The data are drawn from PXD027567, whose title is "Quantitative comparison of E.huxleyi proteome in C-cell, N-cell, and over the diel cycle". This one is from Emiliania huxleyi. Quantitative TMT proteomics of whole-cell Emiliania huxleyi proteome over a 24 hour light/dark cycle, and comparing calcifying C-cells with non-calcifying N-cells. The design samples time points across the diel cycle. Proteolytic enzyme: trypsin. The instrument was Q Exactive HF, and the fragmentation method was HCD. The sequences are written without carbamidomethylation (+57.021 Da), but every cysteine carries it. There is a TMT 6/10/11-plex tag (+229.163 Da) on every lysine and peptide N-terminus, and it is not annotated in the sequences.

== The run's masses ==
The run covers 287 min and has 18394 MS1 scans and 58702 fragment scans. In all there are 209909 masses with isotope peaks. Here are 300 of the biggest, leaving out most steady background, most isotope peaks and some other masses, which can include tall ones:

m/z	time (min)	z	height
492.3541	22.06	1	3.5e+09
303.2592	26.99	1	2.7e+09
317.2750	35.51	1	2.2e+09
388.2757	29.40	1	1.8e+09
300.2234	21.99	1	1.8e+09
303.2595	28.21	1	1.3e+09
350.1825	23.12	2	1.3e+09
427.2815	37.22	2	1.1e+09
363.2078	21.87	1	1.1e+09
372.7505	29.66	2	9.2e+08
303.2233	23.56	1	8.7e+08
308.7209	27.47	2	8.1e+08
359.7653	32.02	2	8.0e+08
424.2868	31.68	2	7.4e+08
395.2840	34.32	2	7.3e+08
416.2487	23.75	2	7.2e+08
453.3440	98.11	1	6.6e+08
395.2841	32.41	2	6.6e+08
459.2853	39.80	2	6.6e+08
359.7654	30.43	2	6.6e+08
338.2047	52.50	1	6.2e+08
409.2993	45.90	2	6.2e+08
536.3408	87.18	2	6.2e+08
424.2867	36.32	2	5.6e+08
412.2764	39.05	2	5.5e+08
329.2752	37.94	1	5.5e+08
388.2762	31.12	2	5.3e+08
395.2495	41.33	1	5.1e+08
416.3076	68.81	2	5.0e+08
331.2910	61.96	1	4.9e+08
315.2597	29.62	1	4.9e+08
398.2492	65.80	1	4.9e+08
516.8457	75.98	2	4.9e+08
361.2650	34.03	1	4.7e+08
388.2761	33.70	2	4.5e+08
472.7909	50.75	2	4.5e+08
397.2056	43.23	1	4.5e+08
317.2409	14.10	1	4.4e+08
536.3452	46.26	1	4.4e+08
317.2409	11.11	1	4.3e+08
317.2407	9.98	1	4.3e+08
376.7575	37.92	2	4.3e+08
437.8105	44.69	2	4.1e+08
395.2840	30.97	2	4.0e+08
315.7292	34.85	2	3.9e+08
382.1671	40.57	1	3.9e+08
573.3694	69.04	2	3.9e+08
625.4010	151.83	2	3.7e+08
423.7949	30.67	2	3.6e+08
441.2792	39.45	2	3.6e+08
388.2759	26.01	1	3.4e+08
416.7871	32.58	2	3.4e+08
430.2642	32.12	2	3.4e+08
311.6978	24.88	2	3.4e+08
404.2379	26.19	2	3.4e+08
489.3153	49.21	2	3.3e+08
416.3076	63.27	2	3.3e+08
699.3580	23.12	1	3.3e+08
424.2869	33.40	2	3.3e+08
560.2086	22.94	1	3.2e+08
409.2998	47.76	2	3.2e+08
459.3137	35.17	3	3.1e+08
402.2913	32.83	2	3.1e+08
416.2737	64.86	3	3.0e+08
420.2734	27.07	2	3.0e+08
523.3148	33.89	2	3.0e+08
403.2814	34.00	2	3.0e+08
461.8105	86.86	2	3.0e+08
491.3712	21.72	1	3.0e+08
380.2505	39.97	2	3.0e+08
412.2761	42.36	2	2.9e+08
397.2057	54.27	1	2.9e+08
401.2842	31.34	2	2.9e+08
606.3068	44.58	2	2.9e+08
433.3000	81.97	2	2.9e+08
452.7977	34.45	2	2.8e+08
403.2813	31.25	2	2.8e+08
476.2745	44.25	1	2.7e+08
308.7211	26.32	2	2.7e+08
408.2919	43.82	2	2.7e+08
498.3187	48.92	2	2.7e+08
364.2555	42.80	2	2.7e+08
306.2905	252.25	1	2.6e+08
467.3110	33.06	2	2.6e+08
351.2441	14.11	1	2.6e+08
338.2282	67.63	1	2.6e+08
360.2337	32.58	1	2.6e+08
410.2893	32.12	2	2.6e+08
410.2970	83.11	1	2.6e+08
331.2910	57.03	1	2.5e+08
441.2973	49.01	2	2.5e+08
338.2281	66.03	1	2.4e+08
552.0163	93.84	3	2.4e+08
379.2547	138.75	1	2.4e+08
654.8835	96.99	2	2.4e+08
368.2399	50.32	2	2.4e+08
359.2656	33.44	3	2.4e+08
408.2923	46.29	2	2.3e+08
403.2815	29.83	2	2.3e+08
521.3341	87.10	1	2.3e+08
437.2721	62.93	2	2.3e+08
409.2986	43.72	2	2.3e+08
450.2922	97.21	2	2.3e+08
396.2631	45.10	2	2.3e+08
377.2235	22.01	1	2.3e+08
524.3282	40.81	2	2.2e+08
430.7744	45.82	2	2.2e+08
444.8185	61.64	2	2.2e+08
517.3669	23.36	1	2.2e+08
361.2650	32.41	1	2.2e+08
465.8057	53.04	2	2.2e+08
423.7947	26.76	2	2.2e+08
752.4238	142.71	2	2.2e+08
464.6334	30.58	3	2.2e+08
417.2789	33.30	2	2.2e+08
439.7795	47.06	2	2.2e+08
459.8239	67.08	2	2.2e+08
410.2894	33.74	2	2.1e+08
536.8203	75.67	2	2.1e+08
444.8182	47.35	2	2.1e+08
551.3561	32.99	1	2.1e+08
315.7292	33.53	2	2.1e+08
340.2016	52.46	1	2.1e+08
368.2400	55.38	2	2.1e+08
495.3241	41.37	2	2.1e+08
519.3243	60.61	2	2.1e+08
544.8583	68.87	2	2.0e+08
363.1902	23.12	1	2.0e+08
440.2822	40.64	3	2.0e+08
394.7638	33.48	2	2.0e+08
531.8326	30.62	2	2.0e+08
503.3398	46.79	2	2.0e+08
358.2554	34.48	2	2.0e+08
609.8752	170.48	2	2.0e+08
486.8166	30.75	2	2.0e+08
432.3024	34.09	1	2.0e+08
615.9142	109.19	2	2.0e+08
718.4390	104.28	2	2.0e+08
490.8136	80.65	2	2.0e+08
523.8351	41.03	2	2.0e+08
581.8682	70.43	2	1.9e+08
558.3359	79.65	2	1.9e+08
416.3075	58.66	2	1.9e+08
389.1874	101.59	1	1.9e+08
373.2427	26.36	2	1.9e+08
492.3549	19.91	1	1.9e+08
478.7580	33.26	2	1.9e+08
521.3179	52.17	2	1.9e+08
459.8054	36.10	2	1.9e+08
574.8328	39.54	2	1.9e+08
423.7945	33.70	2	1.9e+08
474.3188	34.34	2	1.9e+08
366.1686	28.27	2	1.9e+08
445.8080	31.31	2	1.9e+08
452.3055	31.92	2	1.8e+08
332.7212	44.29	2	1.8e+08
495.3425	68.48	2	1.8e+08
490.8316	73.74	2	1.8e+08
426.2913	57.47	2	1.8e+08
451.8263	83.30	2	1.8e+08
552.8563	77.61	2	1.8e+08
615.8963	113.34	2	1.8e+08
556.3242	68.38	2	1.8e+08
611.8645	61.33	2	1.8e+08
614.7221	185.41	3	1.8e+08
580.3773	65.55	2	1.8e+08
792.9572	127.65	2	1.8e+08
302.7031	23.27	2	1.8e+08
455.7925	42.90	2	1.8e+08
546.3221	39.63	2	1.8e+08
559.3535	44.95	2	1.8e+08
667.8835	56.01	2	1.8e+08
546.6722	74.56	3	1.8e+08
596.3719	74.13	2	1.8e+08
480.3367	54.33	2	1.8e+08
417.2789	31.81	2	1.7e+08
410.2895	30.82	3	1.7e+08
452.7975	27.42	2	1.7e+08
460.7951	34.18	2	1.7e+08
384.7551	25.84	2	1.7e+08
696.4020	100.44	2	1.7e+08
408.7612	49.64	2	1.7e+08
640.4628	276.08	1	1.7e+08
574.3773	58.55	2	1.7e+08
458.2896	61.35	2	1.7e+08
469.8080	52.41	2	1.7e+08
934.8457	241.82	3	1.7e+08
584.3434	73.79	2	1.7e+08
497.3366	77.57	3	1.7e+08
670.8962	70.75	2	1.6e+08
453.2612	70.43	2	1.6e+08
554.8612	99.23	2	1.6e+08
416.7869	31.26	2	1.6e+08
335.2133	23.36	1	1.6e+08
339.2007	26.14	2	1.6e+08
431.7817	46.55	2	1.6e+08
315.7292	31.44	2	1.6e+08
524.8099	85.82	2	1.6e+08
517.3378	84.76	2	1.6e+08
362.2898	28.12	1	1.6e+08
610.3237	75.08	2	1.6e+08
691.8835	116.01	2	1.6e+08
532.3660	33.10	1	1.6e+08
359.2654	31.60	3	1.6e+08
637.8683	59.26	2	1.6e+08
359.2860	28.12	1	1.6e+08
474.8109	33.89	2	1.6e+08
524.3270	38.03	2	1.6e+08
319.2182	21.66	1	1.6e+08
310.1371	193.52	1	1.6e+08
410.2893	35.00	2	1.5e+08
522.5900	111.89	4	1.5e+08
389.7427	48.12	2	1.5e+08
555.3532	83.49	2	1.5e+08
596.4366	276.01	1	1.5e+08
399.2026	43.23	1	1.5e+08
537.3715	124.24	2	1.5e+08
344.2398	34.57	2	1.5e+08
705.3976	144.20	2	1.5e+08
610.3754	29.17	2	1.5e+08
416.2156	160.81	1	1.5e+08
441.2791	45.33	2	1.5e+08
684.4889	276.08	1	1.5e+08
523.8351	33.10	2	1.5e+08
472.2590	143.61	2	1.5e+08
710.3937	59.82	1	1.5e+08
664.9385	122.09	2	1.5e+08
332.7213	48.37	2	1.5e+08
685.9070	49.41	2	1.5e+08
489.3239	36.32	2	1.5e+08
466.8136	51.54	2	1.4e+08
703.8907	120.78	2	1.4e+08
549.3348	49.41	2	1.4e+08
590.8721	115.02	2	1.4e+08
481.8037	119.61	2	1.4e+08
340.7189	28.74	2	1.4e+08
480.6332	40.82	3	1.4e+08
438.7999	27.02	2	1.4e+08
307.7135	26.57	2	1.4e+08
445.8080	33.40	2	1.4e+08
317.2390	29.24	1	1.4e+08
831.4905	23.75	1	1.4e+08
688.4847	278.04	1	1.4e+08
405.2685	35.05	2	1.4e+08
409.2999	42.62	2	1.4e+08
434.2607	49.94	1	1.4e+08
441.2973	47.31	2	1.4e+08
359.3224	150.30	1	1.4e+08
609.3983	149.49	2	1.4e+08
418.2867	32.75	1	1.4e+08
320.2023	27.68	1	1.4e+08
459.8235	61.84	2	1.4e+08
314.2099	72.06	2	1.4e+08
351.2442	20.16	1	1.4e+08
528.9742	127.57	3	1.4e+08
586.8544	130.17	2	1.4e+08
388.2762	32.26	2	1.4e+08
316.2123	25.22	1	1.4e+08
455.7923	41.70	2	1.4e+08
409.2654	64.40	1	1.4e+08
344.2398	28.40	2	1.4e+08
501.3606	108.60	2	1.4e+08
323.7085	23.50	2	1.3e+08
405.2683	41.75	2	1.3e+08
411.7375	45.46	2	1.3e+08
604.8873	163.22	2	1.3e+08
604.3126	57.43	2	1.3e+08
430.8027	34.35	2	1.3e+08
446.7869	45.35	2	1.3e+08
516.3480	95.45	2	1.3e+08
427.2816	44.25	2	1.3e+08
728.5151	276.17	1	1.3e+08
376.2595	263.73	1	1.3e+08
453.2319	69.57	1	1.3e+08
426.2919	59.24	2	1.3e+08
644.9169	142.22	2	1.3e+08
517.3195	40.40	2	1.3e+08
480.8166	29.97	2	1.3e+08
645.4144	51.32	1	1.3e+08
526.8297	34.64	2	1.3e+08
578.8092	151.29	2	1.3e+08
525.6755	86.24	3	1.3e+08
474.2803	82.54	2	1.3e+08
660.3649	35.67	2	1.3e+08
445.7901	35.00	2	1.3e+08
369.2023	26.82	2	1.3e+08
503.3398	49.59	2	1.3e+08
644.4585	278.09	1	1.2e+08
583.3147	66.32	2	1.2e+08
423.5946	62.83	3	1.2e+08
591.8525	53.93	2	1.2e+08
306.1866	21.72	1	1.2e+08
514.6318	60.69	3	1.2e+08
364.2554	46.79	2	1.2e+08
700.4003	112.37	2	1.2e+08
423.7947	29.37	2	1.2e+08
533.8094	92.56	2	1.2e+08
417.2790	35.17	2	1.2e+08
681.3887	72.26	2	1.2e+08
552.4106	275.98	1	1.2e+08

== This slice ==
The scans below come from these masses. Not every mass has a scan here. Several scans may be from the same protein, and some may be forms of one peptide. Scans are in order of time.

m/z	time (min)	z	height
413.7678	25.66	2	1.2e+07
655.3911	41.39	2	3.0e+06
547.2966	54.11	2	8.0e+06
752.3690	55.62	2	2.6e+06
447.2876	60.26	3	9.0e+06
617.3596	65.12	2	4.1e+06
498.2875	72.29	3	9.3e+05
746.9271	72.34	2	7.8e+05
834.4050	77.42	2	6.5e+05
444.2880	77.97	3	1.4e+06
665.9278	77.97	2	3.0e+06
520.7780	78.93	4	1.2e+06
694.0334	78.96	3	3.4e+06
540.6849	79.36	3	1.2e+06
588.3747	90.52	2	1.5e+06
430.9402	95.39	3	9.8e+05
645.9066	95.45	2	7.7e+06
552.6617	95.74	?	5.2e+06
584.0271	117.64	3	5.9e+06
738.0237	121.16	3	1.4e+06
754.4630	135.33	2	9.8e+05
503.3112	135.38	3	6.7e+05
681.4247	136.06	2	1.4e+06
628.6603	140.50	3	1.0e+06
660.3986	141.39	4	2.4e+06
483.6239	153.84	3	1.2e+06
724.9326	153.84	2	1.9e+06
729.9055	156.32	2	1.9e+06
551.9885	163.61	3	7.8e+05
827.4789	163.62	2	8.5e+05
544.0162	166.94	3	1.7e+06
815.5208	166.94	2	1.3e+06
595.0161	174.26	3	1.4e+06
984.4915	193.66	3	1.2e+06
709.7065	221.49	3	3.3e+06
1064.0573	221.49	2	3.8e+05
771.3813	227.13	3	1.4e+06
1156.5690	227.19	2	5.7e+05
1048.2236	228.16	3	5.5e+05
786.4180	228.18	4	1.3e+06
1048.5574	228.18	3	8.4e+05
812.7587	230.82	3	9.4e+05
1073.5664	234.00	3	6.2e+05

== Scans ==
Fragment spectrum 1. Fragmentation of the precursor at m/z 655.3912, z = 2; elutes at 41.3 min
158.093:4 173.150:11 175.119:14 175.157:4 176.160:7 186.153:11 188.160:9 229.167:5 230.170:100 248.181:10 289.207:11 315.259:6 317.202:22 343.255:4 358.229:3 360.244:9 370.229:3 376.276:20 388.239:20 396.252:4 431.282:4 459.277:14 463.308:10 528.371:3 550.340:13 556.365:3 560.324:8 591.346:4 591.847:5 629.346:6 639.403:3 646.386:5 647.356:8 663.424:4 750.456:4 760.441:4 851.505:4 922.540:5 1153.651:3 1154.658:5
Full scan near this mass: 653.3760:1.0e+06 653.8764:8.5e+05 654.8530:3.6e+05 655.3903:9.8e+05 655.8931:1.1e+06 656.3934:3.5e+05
Suggested sequence: SAATSLSSK
Confidence: almost certain, 99%
Explained peaks: tag ion = 230.170, a1+ = 289.207, b1+ = 317.202, a2+ = 360.244, b2-H2O+ = 370.229, y1+ = 376.276, b2+ = 388.239, a3+ = 431.282, b3+ = 459.277, y2+ = 463.308, y3+ = 550.340, b4+ = 560.324, b5-H2O+ = 629.346, p-H2O++ = 646.386, b5+ = 647.356, y4+ = 663.424, y5+ = 750.456, b6+ = 760.441, y6+ = 851.505, y7+ = 922.540

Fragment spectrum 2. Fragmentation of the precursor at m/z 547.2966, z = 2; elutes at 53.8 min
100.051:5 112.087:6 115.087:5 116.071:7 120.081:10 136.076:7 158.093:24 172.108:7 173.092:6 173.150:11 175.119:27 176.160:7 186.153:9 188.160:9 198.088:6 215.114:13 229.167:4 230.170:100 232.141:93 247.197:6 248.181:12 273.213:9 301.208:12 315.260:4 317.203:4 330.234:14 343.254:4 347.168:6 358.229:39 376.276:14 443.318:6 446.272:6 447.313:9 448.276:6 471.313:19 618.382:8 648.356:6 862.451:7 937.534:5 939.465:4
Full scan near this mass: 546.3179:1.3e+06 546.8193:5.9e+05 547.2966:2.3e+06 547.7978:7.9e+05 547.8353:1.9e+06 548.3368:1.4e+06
Suggested sequence: AFAVEDGR
Confidence: highly likely, 90%
Explained peaks: R-NH3 immonium = 112.087, F immonium = 120.081, y1-NH3+ = 158.093, y1+ = 175.119, y2-NH3+ = 215.114, tag ion = 230.170, y2+ = 232.141, a1+ = 273.213, b1+ = 301.208, y3+ = 347.168, b2+ = 448.276, b4+ = 618.382, b6+ = 862.451

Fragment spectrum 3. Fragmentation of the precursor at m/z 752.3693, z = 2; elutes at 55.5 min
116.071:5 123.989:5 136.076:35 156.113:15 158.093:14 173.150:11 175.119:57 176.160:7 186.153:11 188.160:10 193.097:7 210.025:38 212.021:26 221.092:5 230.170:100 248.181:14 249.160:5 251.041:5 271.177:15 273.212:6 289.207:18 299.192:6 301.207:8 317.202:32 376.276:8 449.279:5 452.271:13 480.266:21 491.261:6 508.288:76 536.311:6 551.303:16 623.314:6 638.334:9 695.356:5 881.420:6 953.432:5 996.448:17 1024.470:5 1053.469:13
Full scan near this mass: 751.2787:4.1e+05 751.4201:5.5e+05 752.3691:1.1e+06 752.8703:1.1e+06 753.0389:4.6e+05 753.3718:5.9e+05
Suggested sequence: SYASGGEDGYIR
Confidence: almost certain, 99%
Explained peaks: Y immonium = 136.076, y1-NH3+ = 158.093, y1+ = 175.119, internal GY-CO = 193.097, internal GY = 221.092, tag ion = 230.170, y2-NH3+ = 271.177, a1+ = 289.207, b1+ = 317.202, a2+ = 452.271, b2+ = 480.266, y4-NH3+ = 491.261, y4+ = 508.288, b3+ = 551.303, y5+ = 623.314, b4+ = 638.334, b5+ = 695.356, b7+ = 881.420, y9+ = 953.432, b8+ = 996.448, y10+ = 1024.470, b9+ = 1053.469

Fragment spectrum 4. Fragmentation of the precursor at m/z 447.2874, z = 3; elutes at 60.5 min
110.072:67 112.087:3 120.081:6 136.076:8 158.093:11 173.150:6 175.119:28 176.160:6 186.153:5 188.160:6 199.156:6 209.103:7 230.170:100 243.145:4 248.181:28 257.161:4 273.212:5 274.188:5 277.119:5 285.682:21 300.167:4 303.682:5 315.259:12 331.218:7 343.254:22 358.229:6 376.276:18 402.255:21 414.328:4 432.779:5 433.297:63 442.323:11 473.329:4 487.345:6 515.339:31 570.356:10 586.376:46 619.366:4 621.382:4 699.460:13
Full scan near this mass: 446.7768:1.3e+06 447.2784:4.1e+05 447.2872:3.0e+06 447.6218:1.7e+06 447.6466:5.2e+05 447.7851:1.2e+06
Suggested sequence: TALALAHGK
Confidence: almost certain, 99%
Explained peaks: H immonium = 110.072, internal AH = 209.103, tag ion = 230.170, y3++ = 285.682, b1+ = 331.218, y1+ = 376.276, b2+ = 402.255, y2+ = 433.297, a3+ = 487.345, b3+ = 515.339, y3+ = 570.356, b4+ = 586.376, b5+ = 699.460

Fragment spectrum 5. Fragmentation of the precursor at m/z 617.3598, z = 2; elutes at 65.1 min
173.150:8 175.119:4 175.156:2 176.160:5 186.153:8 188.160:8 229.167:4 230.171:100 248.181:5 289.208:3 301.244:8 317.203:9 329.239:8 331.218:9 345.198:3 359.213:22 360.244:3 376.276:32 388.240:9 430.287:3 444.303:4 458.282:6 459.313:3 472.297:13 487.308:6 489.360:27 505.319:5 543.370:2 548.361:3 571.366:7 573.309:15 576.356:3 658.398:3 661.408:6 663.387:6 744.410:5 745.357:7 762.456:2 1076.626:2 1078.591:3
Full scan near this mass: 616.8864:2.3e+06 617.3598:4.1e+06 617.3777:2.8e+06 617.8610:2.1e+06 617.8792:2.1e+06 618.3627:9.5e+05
Suggested sequence: VEDGDLK
Confidence: almost certain, 98%
Explained peaks: tag ion = 230.171, a1+ = 301.244, b1+ = 329.239, y1+ = 376.276, a2+ = 430.287, b2+ = 458.282, y2+ = 489.360, b3+ = 573.309, y4+ = 661.408, b5+ = 745.357
Probably mixed in: ELVSAEK, 2+, precursor 617.38. Ions: b2+ = 472.297, y2+ = 505.319, b3+ = 571.366, y3+ = 576.356, b4+ = 658.398, y4+ = 663.387, y5+ = 762.456

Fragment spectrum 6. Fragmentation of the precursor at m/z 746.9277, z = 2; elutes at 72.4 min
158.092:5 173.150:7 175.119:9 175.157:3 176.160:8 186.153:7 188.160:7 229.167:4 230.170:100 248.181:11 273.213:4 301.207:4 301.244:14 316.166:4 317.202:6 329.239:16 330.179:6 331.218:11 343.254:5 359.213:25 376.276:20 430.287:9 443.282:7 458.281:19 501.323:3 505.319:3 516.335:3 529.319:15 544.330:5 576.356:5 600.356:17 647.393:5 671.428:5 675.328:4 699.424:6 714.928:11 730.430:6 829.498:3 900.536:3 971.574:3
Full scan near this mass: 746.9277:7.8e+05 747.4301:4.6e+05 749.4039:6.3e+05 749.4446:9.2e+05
Suggested sequence: EVAAVM[Oxidation]AAEK
Confidence: almost certain, 99%
Explained peaks: tag ion = 230.170, a1+ = 331.218, b1+ = 359.213, y1+ = 376.276, a2+ = 430.287, b2+ = 458.281, a3+ = 501.323, y2+ = 505.319, b3+ = 529.319, y3+ = 576.356, b4+ = 600.356, y4+ = 647.393, a5+ = 671.428, b5+ = 699.424, p-CH4SO++ = 714.928, y5-CH4SO+ = 730.430, y6-CH4SO+ = 829.498, y7-CH4SO+ = 900.536, y8-CH4SO+ = 971.574

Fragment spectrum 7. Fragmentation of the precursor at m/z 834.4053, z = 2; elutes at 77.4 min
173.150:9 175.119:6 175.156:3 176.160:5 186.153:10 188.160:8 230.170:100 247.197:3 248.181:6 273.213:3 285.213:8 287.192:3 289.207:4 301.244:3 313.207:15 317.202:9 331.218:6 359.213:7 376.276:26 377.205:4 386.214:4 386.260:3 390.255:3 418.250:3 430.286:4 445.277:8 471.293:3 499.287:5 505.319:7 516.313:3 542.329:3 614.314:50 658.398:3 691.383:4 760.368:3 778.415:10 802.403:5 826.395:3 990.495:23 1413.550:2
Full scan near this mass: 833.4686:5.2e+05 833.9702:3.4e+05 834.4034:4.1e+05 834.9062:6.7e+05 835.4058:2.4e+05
Suggested sequence: M[Oxidation]WDPDSGEEK
Confidence: highly likely, 90%
Explained peaks: tag ion = 230.170, y1+ = 376.276, b1+ = 377.205, b2-CH4SO+ = 499.287, y2+ = 505.319, b3-CH4SO+ = 614.314, y4+ = 691.383, y5+ = 778.415, p-CH4SO++ = 802.403, b5-CH4SO+ = 826.395, y7+ = 990.495

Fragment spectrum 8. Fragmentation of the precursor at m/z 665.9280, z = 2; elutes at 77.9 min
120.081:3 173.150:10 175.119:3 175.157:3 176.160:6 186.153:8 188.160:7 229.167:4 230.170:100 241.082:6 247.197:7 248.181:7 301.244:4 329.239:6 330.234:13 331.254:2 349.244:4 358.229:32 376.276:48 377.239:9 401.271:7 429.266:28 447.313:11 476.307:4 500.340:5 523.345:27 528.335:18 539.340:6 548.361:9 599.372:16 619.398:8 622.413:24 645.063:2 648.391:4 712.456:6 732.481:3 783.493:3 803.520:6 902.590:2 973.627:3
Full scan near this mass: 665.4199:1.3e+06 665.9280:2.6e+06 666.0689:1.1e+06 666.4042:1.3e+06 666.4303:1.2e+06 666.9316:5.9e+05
Suggested sequence: QAVALATAK
Confidence: almost certain, 99%
Explained peaks: tag ion = 230.170, a1+ = 330.234, b1+ = 358.229, y1+ = 376.276, a2+ = 401.271, b2+ = 429.266, y2+ = 447.313, a3+ = 500.340, b3+ = 528.335, y3+ = 548.361, b4+ = 599.372, y4+ = 619.398, b5+ = 712.456, y5+ = 732.481, b6+ = 783.493, y6+ = 803.520, y7+ = 902.590, y8+ = 973.627

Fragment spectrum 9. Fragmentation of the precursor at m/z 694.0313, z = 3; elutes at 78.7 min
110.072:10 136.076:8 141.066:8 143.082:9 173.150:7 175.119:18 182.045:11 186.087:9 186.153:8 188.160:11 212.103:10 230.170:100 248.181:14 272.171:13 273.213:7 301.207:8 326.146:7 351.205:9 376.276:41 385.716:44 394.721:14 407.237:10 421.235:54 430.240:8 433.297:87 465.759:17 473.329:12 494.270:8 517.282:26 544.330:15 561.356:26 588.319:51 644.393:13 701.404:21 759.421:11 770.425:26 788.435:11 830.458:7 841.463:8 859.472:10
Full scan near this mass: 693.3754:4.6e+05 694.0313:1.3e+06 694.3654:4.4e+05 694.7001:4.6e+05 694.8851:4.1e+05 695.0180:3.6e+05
Suggested sequence: TGEALSAAGGAAADM[Oxidation]QGK
Confidence: highly likely, 90%
Explained peaks: internal AA = 143.082, internal QG = 186.087, tag ion = 230.170, y1+ = 376.276, y2+ = 433.297, b3+ = 517.282, y3-NH3+ = 544.330, y3+ = 561.356, b4+ = 588.319, y4-CH4SO+ = 644.393, b5+ = 701.404, y5-CH4SO+ = 759.421, b6-H2O+ = 770.425, b6+ = 788.435, y6-CH4SO+ = 830.458, b7-H2O+ = 841.463, b7+ = 859.472

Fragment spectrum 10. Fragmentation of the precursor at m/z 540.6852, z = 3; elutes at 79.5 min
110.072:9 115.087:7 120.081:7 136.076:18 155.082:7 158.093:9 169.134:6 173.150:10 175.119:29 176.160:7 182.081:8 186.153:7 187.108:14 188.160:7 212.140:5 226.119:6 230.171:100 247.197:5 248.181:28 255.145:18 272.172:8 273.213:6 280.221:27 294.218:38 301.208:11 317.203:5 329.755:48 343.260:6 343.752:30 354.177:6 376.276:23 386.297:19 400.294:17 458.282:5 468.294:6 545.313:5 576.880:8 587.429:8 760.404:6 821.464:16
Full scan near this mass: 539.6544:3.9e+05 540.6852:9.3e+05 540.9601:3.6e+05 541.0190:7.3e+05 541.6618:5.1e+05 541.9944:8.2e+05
Suggested sequence: KVLPGAGAPVPR
Confidence: almost certain, 99%
Explained peaks: y1-NH3+ = 158.093, y1+ = 175.119, internal PGA = 226.119, tag ion = 230.171, y2-NH3+ = 255.145, y2+ = 272.172, b1++ = 294.218, b2++ = 343.752, internal PGAGA = 354.177, b3++ = 400.294, y4+ = 468.294, b8++ = 576.880, b1+ = 587.429, y9+ = 821.464

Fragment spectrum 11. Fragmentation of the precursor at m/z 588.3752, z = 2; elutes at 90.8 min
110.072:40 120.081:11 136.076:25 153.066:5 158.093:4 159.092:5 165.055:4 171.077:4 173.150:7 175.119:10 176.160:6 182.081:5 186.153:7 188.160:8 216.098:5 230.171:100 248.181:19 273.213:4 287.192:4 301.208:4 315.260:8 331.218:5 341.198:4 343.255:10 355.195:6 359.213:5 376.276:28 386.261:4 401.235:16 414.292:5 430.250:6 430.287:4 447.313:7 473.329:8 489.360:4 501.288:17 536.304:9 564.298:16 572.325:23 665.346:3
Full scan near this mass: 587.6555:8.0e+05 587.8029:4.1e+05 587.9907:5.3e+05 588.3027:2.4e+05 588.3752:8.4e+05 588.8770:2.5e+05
Suggested sequence: VTAGELK
Confidence: less likely, 20%
Other possibilities: LSAGELK [less likely, 5%]; something unlisted [more likely than not, 75%]
The evidence is split between these peptides.
Explained peaks for the leading candidate: tag ion = 230.171, y1+ = 376.276, b2+ = 430.287, a3+ = 473.329, y2+ = 489.360

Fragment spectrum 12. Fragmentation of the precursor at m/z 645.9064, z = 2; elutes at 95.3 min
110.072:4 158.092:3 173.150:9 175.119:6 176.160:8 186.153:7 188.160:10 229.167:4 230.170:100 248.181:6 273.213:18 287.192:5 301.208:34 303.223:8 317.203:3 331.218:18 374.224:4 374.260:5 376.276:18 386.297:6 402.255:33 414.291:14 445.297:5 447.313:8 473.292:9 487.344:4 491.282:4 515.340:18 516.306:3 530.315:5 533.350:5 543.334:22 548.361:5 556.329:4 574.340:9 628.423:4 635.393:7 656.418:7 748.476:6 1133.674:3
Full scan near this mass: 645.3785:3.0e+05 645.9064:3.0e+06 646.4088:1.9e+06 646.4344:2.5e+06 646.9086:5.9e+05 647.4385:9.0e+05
Suggested sequence: AIELSTAK
Confidence: almost certain, 99%
Explained peaks: tag ion = 230.170, a1+ = 273.213, b1+ = 301.208, y1+ = 376.276, a2+ = 386.297, b2+ = 414.291, y2+ = 447.313, a3+ = 515.340, b3+ = 543.334, y3+ = 548.361, a4+ = 628.423, y4+ = 635.393, b4+ = 656.418, y5+ = 748.476

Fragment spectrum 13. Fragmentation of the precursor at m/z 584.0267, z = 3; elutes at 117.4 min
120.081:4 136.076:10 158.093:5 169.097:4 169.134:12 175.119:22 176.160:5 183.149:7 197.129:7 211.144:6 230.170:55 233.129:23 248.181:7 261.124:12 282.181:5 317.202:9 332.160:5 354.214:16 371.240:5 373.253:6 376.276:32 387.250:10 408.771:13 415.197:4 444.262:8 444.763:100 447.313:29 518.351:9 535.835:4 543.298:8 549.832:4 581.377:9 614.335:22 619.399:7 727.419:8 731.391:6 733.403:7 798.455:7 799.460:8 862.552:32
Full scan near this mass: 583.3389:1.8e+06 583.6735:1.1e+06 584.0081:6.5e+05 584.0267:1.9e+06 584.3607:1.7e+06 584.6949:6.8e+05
Suggested sequence: GKEDPLAPLPVR
Confidence: almost certain, 99%
Explained peaks: y1-NH3+ = 158.093, y1+ = 175.119, tag ion = 230.170, internal PLA = 282.181, y3-NH3+ = 354.214, y3+ = 371.240, b3++ = 387.250, b4++ = 444.763, b6++ = 549.832, y5+ = 581.377, y8+ = 862.552

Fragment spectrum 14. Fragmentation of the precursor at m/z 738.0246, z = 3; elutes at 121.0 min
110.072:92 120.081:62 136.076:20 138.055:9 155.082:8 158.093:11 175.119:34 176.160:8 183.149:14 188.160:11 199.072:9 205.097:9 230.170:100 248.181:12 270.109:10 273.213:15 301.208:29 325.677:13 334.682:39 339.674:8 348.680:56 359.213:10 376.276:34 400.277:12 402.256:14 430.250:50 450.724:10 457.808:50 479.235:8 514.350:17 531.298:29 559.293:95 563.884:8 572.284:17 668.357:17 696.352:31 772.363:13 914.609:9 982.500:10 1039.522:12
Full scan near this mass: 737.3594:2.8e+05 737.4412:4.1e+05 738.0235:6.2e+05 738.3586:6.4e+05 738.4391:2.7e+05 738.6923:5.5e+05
Suggested sequence: AEEHFGGSEGPLAEYYAR
Confidence: almost certain, 99%
Explained peaks: H immonium = 110.072, F immonium = 120.081, Y immonium = 136.076, internal GP = 155.082, y1-NH3+ = 158.093, y1+ = 175.119, internal FG = 205.097, tag ion = 230.170, a1+ = 273.213, b1+ = 301.208, b4-H2O++ = 339.674, b4++ = 348.680, a2+ = 402.256, b2+ = 430.250, b6++ = 450.724, b7++ = 479.235, a3+ = 531.298, b3+ = 559.293, y4+ = 572.284, a4+ = 668.357, b4+ = 696.352, y6+ = 772.363, y8+ = 982.500, y9+ = 1039.522

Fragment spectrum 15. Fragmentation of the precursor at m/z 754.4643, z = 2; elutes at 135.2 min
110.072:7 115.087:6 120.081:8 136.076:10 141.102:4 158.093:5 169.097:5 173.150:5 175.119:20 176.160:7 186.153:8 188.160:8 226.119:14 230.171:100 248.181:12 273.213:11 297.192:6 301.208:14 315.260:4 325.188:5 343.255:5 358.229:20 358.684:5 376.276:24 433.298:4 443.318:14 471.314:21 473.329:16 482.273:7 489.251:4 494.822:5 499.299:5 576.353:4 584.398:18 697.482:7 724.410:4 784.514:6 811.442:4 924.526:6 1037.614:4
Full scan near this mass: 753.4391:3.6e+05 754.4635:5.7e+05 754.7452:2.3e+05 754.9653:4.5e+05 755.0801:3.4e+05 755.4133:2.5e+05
Suggested sequence: AGLLLSPQPAGVR
Confidence: almost certain, 99%
Explained peaks: y1-NH3+ = 158.093, y1+ = 175.119, internal PAG = 226.119, tag ion = 230.171, a1+ = 273.213, b1+ = 301.208, internal PAGV = 325.188, b2+ = 358.229, a3+ = 443.318, b3+ = 471.314, y5-NH3+ = 482.273, y5+ = 499.299, b4+ = 584.398, b5+ = 697.482, y7+ = 724.410, b6+ = 784.514, y8+ = 811.442, y9+ = 924.526, y10+ = 1037.614

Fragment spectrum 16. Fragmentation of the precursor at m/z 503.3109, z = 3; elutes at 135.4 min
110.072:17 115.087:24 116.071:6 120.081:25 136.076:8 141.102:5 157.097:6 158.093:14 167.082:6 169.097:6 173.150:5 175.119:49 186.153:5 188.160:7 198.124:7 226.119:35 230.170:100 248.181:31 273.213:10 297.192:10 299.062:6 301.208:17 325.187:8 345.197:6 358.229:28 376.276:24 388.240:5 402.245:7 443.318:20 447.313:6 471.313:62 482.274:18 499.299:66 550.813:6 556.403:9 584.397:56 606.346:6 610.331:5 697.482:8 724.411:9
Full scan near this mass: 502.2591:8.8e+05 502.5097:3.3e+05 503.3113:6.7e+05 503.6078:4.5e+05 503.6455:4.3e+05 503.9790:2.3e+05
The same neutral mass as scan 15, in a different charge state and at about the same time. Recurring here: that scan's b1+, b2+, b3+, b4+, b5+, y1+, y5+ and y7+.
Suggested sequence: AGLLLSPQPAGVR
Confidence: almost certain, 99%
Explained peaks: internal PA-CO = 141.102, internal GV = 157.097, y1-NH3+ = 158.093, internal PA = 169.097, y1+ = 175.119, internal PQ-CO = 198.124, internal PQ = 226.119, tag ion = 230.170, a1+ = 273.213, b1+ = 301.208, internal PAGV = 325.187, b2+ = 358.229, y4+ = 402.245, a3+ = 443.318, b3+ = 471.313, y5-NH3+ = 482.274, y5+ = 499.299, a4+ = 556.403, b4+ = 584.397, y6-NH3+ = 610.331, b5+ = 697.482, y7+ = 724.411

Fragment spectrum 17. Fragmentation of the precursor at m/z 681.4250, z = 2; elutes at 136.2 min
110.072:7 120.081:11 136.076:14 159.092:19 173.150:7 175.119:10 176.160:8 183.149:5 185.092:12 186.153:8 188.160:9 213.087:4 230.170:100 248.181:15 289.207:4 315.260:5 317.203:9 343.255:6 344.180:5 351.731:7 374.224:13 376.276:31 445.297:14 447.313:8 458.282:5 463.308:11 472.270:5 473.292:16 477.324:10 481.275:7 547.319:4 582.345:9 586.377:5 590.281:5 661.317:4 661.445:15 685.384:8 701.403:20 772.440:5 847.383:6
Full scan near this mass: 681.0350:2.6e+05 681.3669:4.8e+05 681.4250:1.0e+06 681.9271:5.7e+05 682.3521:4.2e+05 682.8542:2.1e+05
Suggested sequence: SGVIDALTK
Confidence: almost certain, 99%
Explained peaks: tag ion = 230.170, a1+ = 289.207, b1+ = 317.203, b2+ = 374.224, y1+ = 376.276, a3+ = 445.297, b3+ = 473.292, y2+ = 477.324, b4+ = 586.377, y4+ = 661.445, b5+ = 701.403, b6+ = 772.440

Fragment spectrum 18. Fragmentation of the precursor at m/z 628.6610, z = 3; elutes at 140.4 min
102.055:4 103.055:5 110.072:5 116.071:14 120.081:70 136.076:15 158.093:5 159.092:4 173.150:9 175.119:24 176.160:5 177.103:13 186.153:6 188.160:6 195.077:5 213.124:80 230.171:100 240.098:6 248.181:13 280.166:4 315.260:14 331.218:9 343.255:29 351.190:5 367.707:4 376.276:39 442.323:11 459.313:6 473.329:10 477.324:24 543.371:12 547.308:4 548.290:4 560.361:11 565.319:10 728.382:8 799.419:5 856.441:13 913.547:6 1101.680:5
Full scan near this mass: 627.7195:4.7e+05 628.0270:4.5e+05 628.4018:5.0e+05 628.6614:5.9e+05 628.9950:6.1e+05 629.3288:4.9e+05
Suggested sequence: TFSYAGFEQM[Oxidation]TK
Confidence: almost certain, 99%
Explained peaks: E immonium = 102.055, F immonium = 120.081, Y immonium = 136.076, tag ion = 230.171, b1+ = 331.218, y4-H2O++ = 367.707, y1+ = 376.276, y2-H2O+ = 459.313, y2+ = 477.324, b3-H2O+ = 547.308, y3-CH4SO+ = 560.361, b3+ = 565.319, b4+ = 728.382, b5+ = 799.419, b6+ = 856.441

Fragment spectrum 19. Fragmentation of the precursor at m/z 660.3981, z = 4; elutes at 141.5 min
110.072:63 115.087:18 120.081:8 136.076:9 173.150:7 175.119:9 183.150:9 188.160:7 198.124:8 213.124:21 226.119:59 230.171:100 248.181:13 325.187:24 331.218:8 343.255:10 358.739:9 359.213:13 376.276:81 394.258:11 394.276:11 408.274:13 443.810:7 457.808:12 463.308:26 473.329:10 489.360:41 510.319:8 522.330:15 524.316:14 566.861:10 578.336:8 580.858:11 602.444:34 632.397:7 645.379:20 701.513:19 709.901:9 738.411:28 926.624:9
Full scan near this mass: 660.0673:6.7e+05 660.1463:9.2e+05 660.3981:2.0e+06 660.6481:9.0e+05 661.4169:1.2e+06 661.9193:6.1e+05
Suggested sequence: EAKPYIEEGVHPQVIIK via the M+1 peak
Confidence: almost certain, 99%
Explained peaks: H immonium = 110.072, Y immonium = 136.076, internal PQ-CO = 198.124, internal PQ = 226.119, tag ion = 230.171, internal PQV = 325.187, a1+ = 331.218, b1+ = 359.213, y1+ = 376.276, b3++ = 394.258, y2+ = 489.360, b5++ = 524.316, b6++ = 580.858, y3+ = 602.444, b7++ = 645.379, y4+ = 701.513, b8++ = 709.901, b9++ = 738.411, y6+ = 926.624

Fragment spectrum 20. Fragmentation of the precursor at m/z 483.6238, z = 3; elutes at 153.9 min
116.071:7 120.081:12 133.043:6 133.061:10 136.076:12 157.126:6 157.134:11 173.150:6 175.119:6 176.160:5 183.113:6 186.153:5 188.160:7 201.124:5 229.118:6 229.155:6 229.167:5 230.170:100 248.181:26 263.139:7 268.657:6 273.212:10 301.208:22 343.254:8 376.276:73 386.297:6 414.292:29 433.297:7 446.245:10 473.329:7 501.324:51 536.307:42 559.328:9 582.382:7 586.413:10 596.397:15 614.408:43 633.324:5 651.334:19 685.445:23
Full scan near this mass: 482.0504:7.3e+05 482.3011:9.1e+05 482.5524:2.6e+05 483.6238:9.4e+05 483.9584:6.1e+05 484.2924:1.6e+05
Suggested sequence: ALSLALDCK
Confidence: almost certain, 99%
Explained peaks: C(cam) immonium = 133.043, internal LS-H2O = 183.113, internal LS = 201.124, internal LD = 229.118, tag ion = 230.170, y2++ = 268.657, a1+ = 273.212, b1+ = 301.208, y1+ = 376.276, a2+ = 386.297, b2+ = 414.292, a3+ = 473.329, b3+ = 501.324, y2+ = 536.307, a4+ = 586.413, b4-H2O+ = 596.397, b4+ = 614.408, y3-H2O+ = 633.324, y3+ = 651.334, b5+ = 685.445

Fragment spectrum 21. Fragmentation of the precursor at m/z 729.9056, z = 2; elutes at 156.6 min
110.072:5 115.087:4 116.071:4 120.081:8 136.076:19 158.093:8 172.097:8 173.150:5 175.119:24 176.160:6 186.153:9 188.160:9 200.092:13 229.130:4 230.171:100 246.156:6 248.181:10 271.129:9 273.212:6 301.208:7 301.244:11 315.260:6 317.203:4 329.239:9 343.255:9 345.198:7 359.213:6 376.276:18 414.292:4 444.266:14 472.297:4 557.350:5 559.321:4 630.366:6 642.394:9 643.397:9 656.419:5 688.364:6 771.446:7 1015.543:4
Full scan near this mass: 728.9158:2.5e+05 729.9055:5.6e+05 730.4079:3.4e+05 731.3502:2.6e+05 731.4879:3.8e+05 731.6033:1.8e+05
Suggested sequence: VDLVDEAELAR
Confidence: almost certain, 99%
Explained peaks: y1-NH3+ = 158.093, y1+ = 175.119, y2-NH3+ = 229.130, tag ion = 230.171, y2+ = 246.156, a1+ = 301.244, b1+ = 329.239, b2+ = 444.266, b3+ = 557.350, y5+ = 559.321, b4+ = 656.419, y6+ = 688.364, b5+ = 771.446, y9+ = 1015.543

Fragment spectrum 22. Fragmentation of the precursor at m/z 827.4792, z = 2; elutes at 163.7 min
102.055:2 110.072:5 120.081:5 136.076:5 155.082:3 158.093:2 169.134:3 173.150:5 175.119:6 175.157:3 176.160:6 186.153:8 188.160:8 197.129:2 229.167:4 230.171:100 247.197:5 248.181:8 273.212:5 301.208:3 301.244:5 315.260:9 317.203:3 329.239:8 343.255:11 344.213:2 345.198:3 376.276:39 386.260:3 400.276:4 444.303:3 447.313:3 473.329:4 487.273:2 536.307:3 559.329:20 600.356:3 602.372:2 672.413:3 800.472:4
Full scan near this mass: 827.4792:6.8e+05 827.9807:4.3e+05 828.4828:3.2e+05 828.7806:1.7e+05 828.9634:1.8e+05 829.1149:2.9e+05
Suggested sequence: ITDLQLSYDK
Confidence: almost certain, 99%
Explained peaks: Y immonium = 136.076, tag ion = 230.171, a1+ = 315.260, b1+ = 343.255, y1+ = 376.276, b2+ = 444.303, b3+ = 559.329, b4+ = 672.413, b5+ = 800.472

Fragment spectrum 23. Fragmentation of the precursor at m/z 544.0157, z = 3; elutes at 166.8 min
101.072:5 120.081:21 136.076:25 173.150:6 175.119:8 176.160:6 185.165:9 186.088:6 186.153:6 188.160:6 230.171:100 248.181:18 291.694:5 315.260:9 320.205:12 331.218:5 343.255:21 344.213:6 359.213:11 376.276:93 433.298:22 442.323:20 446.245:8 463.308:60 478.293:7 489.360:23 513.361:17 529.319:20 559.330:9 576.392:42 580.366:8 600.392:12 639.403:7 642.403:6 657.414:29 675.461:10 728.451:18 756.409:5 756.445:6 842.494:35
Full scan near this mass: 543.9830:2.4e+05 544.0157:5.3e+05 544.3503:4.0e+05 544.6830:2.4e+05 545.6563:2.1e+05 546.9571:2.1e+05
Suggested sequence: IVASGANIVLSK
Confidence: almost certain, 99%
Explained peaks: internal AN = 186.088, tag ion = 230.171, a1+ = 315.260, b1+ = 343.255, y1+ = 376.276, b2+ = 442.323, y2+ = 463.308, b3+ = 513.361, y3+ = 576.392, b4+ = 600.392, b5-H2O+ = 639.403, b5+ = 657.414, y4+ = 675.461, b6+ = 728.451, b7+ = 842.494

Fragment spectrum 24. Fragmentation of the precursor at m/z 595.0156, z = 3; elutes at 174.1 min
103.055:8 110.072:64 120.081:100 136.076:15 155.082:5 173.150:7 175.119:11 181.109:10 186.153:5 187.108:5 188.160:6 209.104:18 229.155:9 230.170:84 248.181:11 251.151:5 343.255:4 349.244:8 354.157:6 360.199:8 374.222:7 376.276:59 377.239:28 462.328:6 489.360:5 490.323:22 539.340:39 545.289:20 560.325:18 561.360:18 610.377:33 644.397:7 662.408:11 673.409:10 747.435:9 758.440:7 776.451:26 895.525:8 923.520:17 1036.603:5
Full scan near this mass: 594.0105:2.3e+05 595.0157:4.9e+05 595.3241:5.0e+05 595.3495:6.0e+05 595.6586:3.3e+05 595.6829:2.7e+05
Suggested sequence: FIATNFIHAYK
Confidence: almost certain, 99%
Explained peaks: H immonium = 110.072, F immonium = 120.081, Y immonium = 136.076, internal HA-CO = 181.109, internal HA = 209.104, tag ion = 230.170, internal IH = 251.151, a1+ = 349.244, y4++ = 374.222, y1+ = 376.276, b1+ = 377.239, a2+ = 462.328, b2+ = 490.323, y2+ = 539.340, b3+ = 561.360, y3+ = 610.377, b4-H2O+ = 644.397, b4+ = 662.408, y4+ = 747.435, b5-H2O+ = 758.440, b5+ = 776.451, a6+ = 895.525, b6+ = 923.520, b7+ = 1036.603

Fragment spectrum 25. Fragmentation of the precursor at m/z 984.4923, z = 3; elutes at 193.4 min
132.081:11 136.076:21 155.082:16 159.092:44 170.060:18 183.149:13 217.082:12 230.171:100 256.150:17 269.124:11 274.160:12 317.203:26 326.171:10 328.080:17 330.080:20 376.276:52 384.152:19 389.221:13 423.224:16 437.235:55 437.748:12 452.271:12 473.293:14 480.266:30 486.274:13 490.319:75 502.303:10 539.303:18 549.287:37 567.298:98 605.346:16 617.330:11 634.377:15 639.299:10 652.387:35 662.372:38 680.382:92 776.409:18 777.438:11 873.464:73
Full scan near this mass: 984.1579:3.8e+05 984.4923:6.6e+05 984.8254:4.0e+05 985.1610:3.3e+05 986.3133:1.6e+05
Suggested sequence: unidentified

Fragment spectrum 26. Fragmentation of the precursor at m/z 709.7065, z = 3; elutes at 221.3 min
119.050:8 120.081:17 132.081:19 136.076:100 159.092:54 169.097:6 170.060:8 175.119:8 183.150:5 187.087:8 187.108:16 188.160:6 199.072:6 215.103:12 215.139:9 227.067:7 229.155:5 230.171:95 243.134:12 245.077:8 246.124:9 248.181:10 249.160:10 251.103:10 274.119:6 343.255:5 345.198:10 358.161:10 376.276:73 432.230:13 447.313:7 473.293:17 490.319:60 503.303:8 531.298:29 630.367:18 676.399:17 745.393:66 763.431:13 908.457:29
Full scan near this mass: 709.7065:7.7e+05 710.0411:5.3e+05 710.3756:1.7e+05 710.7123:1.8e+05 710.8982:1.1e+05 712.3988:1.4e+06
Suggested sequence: DSVVDYLEDVSWNK
Confidence: almost certain, 99%
Explained peaks: Y immonium = 136.076, W immonium = 159.092, internal SV-H2O = 169.097, internal SV = 187.108, internal VD = 215.103, internal LE-CO = 215.139, internal ED-H2O = 227.067, tag ion = 230.171, internal LE = 243.134, internal ED = 245.077, internal SW-CO = 246.124, internal SW = 274.119, b1+ = 345.198, internal LED = 358.161, y1+ = 376.276, b2+ = 432.230, y2-NH3+ = 473.293, y2+ = 490.319, a3+ = 503.303, b3+ = 531.298, b4+ = 630.367, y3+ = 676.399, b5+ = 745.393, y4+ = 763.431, b6+ = 908.457

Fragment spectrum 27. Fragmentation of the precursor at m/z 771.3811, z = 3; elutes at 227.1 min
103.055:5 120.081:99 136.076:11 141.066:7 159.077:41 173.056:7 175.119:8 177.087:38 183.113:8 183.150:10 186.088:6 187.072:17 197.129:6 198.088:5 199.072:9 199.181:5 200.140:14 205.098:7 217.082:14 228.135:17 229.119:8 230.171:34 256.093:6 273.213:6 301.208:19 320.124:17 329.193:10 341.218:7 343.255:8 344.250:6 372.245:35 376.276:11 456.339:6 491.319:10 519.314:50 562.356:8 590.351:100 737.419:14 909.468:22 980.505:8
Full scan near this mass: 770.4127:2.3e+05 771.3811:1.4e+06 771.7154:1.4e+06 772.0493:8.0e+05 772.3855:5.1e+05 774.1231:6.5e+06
Suggested sequence: AAFAFGDADTDGQINLLDASA
Confidence: highly likely, 90%
Explained peaks: F immonium = 120.081, y2-H2O+ = 159.077, internal GD = 173.056, y2+ = 177.087, internal GQ = 186.088, internal DA = 187.072, internal DT-H2O = 199.072, internal IN-CO = 200.140, internal FG = 205.098, internal DT = 217.082, internal IN = 228.135, internal LD = 229.119, tag ion = 230.171, a1+ = 273.213, b1+ = 301.208, internal FGD = 320.124, internal INL = 341.218, a2+ = 344.250, b2+ = 372.245, a3+ = 491.319, b3+ = 519.314, a4+ = 562.356, b4+ = 590.351, b5+ = 737.419, b7+ = 909.468, b8+ = 980.505

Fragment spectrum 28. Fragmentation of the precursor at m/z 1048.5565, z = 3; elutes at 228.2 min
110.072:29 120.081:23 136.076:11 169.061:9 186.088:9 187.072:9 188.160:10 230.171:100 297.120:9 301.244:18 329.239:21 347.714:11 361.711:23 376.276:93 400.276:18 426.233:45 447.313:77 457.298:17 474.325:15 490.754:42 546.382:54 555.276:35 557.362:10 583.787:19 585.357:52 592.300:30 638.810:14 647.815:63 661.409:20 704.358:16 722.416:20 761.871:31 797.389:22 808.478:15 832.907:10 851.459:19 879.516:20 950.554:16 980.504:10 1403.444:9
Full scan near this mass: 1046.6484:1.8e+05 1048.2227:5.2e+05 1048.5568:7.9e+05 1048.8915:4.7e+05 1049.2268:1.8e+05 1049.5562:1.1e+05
Suggested sequence: VAGQHEEEGQLDAALSSIQAAFDVAK via the M+1 peak
Confidence: almost certain, 99%
Explained peaks: H immonium = 110.072, F immonium = 120.081, internal EG-H2O = 169.061, internal GQ = 186.088, internal EG = 187.072, tag ion = 230.171, a1+ = 301.244, b1+ = 329.239, b5++ = 361.711, y1+ = 376.276, b2+ = 400.276, b6++ = 426.233, y2+ = 447.313, b3+ = 457.298, b7++ = 490.754, y3+ = 546.382, b8++ = 555.276, a4+ = 557.362, b9++ = 583.787, b4+ = 585.357, b10-H2O++ = 638.810, b10++ = 647.815, y4+ = 661.409, b11++ = 704.358, b5+ = 722.416, b12++ = 761.871, b13++ = 797.389, y5+ = 808.478, b14++ = 832.907, b6+ = 851.459, y6+ = 879.516, y7+ = 950.554, b7+ = 980.504

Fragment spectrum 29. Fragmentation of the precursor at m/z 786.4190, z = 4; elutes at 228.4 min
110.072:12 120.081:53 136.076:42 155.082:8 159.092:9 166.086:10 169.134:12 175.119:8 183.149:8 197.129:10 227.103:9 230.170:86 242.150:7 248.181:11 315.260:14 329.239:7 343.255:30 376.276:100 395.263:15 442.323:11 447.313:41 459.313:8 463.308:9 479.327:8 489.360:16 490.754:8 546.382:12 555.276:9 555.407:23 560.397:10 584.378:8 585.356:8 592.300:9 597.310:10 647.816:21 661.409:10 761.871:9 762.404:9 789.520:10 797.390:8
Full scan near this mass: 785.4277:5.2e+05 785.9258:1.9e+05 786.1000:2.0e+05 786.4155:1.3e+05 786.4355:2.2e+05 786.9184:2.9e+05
Suggested sequence: VAGQHEEEGQLDAALSSIQAAFDVAK
Confidence: highly likely, 90%
Explained peaks: H immonium = 110.072, F immonium = 120.081, tag ion = 230.170, internal QL = 242.150, b1+ = 329.239, y1+ = 376.276, y2+ = 447.313, b7++ = 490.754, y3+ = 546.382, b8++ = 555.276, b4+ = 585.356, b10++ = 647.816, y4+ = 661.409, b12++ = 761.871, b13++ = 797.390

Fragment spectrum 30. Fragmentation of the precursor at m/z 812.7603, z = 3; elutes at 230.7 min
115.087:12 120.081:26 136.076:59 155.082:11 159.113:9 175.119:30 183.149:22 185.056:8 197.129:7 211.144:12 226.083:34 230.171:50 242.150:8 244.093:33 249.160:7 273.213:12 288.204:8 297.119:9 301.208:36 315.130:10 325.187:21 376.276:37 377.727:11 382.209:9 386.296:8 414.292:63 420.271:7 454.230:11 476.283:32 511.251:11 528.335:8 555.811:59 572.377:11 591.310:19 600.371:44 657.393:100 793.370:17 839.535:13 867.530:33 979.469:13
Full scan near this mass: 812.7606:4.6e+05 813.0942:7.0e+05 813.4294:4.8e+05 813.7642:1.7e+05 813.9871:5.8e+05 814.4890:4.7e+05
Suggested sequence: ALWGPLNEAIYSVSDDSTLR
Confidence: almost certain, 99%
Explained peaks: Y immonium = 136.076, internal GP = 155.082, y1+ = 175.119, internal PL-CO = 183.149, internal PL = 211.144, internal NE-H2O = 226.083, tag ion = 230.171, internal NE = 244.093, a1+ = 273.213, y2+ = 288.204, internal NEA-H2O = 297.119, b1+ = 301.208, internal NEA = 315.130, internal PLN = 325.187, internal GPLN = 382.209, a2+ = 386.296, b2+ = 414.292, internal PLNE = 454.230, y4+ = 476.283, a3+ = 572.377, y5+ = 591.310, b3+ = 600.371, b4+ = 657.393, y7+ = 793.370, a6+ = 839.535, b6+ = 867.530, y9+ = 979.469

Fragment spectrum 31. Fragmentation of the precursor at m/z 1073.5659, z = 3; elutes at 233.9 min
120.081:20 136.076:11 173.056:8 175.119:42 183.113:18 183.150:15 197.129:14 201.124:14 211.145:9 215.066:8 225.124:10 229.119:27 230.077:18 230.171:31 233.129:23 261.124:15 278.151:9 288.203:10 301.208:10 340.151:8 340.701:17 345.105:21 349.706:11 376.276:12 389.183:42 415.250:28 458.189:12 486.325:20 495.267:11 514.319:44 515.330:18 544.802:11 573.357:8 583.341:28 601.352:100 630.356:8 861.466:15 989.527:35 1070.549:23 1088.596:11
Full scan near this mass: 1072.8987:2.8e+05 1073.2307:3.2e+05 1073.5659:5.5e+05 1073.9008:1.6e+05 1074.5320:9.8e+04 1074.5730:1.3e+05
Suggested sequence: AGGVSPYQVELDGGDLIFVPLDDDQVIR via the M+2 peak
Confidence: highly likely, 90%
Explained peaks: F immonium = 120.081, Y immonium = 136.076, internal DG = 173.056, y1+ = 175.119, internal PL-CO = 183.150, internal VP = 197.129, internal VE-CO = 201.124, internal PL = 211.145, internal VE = 229.119, internal DGG = 230.077, tag ion = 230.171, internal PY-CO = 233.129, internal PY = 261.124, y2+ = 288.203, b1+ = 301.208, internal DGGD = 345.105, internal PYQ = 389.183, b3+ = 415.250, internal DDQV = 458.189, a4+ = 486.325, b4+ = 514.319, y4+ = 515.330, a5+ = 573.357, b5-H2O+ = 583.341, b5+ = 601.352, y5+ = 630.356, b7+ = 861.466, b8+ = 989.527, y9+ = 1070.549, b9+ = 1088.596

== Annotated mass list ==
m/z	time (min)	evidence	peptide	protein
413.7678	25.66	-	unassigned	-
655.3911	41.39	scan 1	SAATSLSSK	T-complex protein 1 subunit eta (R1FY57)
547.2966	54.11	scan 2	AFAVEDGR	SET domain-containing protein (R1D2R3)
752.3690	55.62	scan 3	SYASGGEDGYIR	Eukaryotic translation initiation factor 3 subunit I (R1BH43)
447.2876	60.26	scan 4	TALALAHGK	EF-hand domain-containing protein (R1CM30)
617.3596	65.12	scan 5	VEDGDLK	T-complex protein 1 subunit eta (R1FY57)
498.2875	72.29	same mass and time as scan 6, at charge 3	EVAAVM[Oxidation]AAEK	EF-hand domain-containing protein (R1CM30)
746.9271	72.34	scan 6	EVAAVM[Oxidation]AAEK	EF-hand domain-containing protein (R1CM30)
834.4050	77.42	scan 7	M[Oxidation]WDPDSGEEK	Eukaryotic translation initiation factor 3 subunit I (R1BH43)
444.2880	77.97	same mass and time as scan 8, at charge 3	QAVALATAK	T-complex protein 1 subunit eta (R1FY57)
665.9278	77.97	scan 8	QAVALATAK	T-complex protein 1 subunit eta (R1FY57)
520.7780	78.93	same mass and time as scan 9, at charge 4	TGEALSAAGGAAADM[Oxidation]QGK	EF-hand domain-containing protein (R1CM30)
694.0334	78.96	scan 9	TGEALSAAGGAAADM[Oxidation]QGK	EF-hand domain-containing protein (R1CM30)
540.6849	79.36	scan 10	KVLPGAGAPVPR	Uncharacterized protein (R1DH60)
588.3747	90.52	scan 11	VTAGELK (only a guess)	-
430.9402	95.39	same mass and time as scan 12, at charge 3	AIELSTAK	EF-hand domain-containing protein (R1CM30)
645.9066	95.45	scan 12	AIELSTAK	EF-hand domain-containing protein (R1CM30)
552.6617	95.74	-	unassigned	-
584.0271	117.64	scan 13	GKEDPLAPLPVR	EF-hand domain-containing protein (R1CM30)
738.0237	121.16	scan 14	AEEHFGGSEGPLAEYYAR	EF-hand domain-containing protein (R1CM30)
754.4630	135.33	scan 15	AGLLLSPQPAGVR	Uncharacterized protein (R1DH60)
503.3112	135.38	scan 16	AGLLLSPQPAGVR	Uncharacterized protein (R1DH60)
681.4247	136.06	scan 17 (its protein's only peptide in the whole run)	SGVIDALTK	c-Myc-binding protein (A0A7S3S8Y6) (rests on one peptide)
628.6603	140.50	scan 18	TFSYAGFEQM[Oxidation]TK	T-complex protein 1 subunit eta (R1FY57)
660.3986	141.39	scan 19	EAKPYIEEGVHPQVIIK via the M+1 peak	T-complex protein 1 subunit eta (R1FY57)
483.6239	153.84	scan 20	ALSLALDCK	EF-hand domain-containing protein (R1CM30)
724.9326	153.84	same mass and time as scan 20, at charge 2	ALSLALDCK	EF-hand domain-containing protein (R1CM30)
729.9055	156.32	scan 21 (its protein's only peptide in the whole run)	VDLVDEAELAR	CobW C-terminal domain-containing protein (R1G0B7) (rests on one peptide)
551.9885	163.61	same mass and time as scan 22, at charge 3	ITDLQLSYDK	Eukaryotic translation initiation factor 3 subunit I (R1BH43)
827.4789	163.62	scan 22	ITDLQLSYDK	Eukaryotic translation initiation factor 3 subunit I (R1BH43)
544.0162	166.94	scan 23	IVASGANIVLSK	T-complex protein 1 subunit eta (R1FY57)
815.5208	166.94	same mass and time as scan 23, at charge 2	IVASGANIVLSK	T-complex protein 1 subunit eta (R1FY57)
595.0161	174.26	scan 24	FIATNFIHAYK	EF-hand domain-containing protein (R1CM30)
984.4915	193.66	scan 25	unassigned	-
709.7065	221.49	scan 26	DSVVDYLEDVSWNK	EF-hand domain-containing protein (R1CM30)
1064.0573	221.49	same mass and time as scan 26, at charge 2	DSVVDYLEDVSWNK	EF-hand domain-containing protein (R1CM30)
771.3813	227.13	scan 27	AAFAFGDADTDGQINLLDASA	EF-hand domain-containing protein (R1CM30)
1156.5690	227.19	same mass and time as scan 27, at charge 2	AAFAFGDADTDGQINLLDASA	EF-hand domain-containing protein (R1CM30)
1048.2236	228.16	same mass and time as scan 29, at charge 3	VAGQHEEEGQLDAALSSIQAAFDVAK	EF-hand domain-containing protein (R1CM30)
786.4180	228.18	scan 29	VAGQHEEEGQLDAALSSIQAAFDVAK	EF-hand domain-containing protein (R1CM30)
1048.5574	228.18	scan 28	VAGQHEEEGQLDAALSSIQAAFDVAK via the M+1 peak	EF-hand domain-containing protein (R1CM30)
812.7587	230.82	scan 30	ALWGPLNEAIYSVSDDSTLR	Eukaryotic translation initiation factor 3 subunit I (R1BH43)
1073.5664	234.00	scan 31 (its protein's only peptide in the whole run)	AGGVSPYQVELDGGDLIFVPLDDDQVIR via the M+2 peak	CobW C-terminal domain-containing protein (R1G0B7) (rests on one peptide)

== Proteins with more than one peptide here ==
- Scans 1, 5, 8, 18, 19 and 23: 6 peptides of T-complex protein 1 subunit eta (EMIHUDRAFT_454161, R1FY57). These scans cover residues 125-141, 145-153, 175-183, 236-247, 298-309 and 331-337 of its 569 residues.
- Scans 3, 7, 22 and 30: 4 peptides of Eukaryotic translation initiation factor 3 subunit I (EMIHUDRAFT_438175, R1BH43). These scans cover residues 156-185, 196-205 and 306-317 of its 344 residues.
- Scans 4, 6, 9, 12, 13, 14, 20, 24, 26, 27, 28 and 29: 11 peptides of EF-hand domain-containing protein (EMIHUDRAFT_435504, R1CM30). These scans cover residues 19-70, 77-103, 116-134, 148-158, 172-179 and 187-225 of its 284 residues.
- Scans 10, 15 and 16: 2 peptides of Uncharacterized protein (EMIHUDRAFT_103709, R1DH60). These scans cover residues 405-429 of its 752 residues.
- Scans 21 and 31: 2 peptides of CobW C-terminal domain-containing protein (EMIHUDRAFT_417487, R1G0B7). These scans cover residues 107-117 and 318-345 of its 347 residues.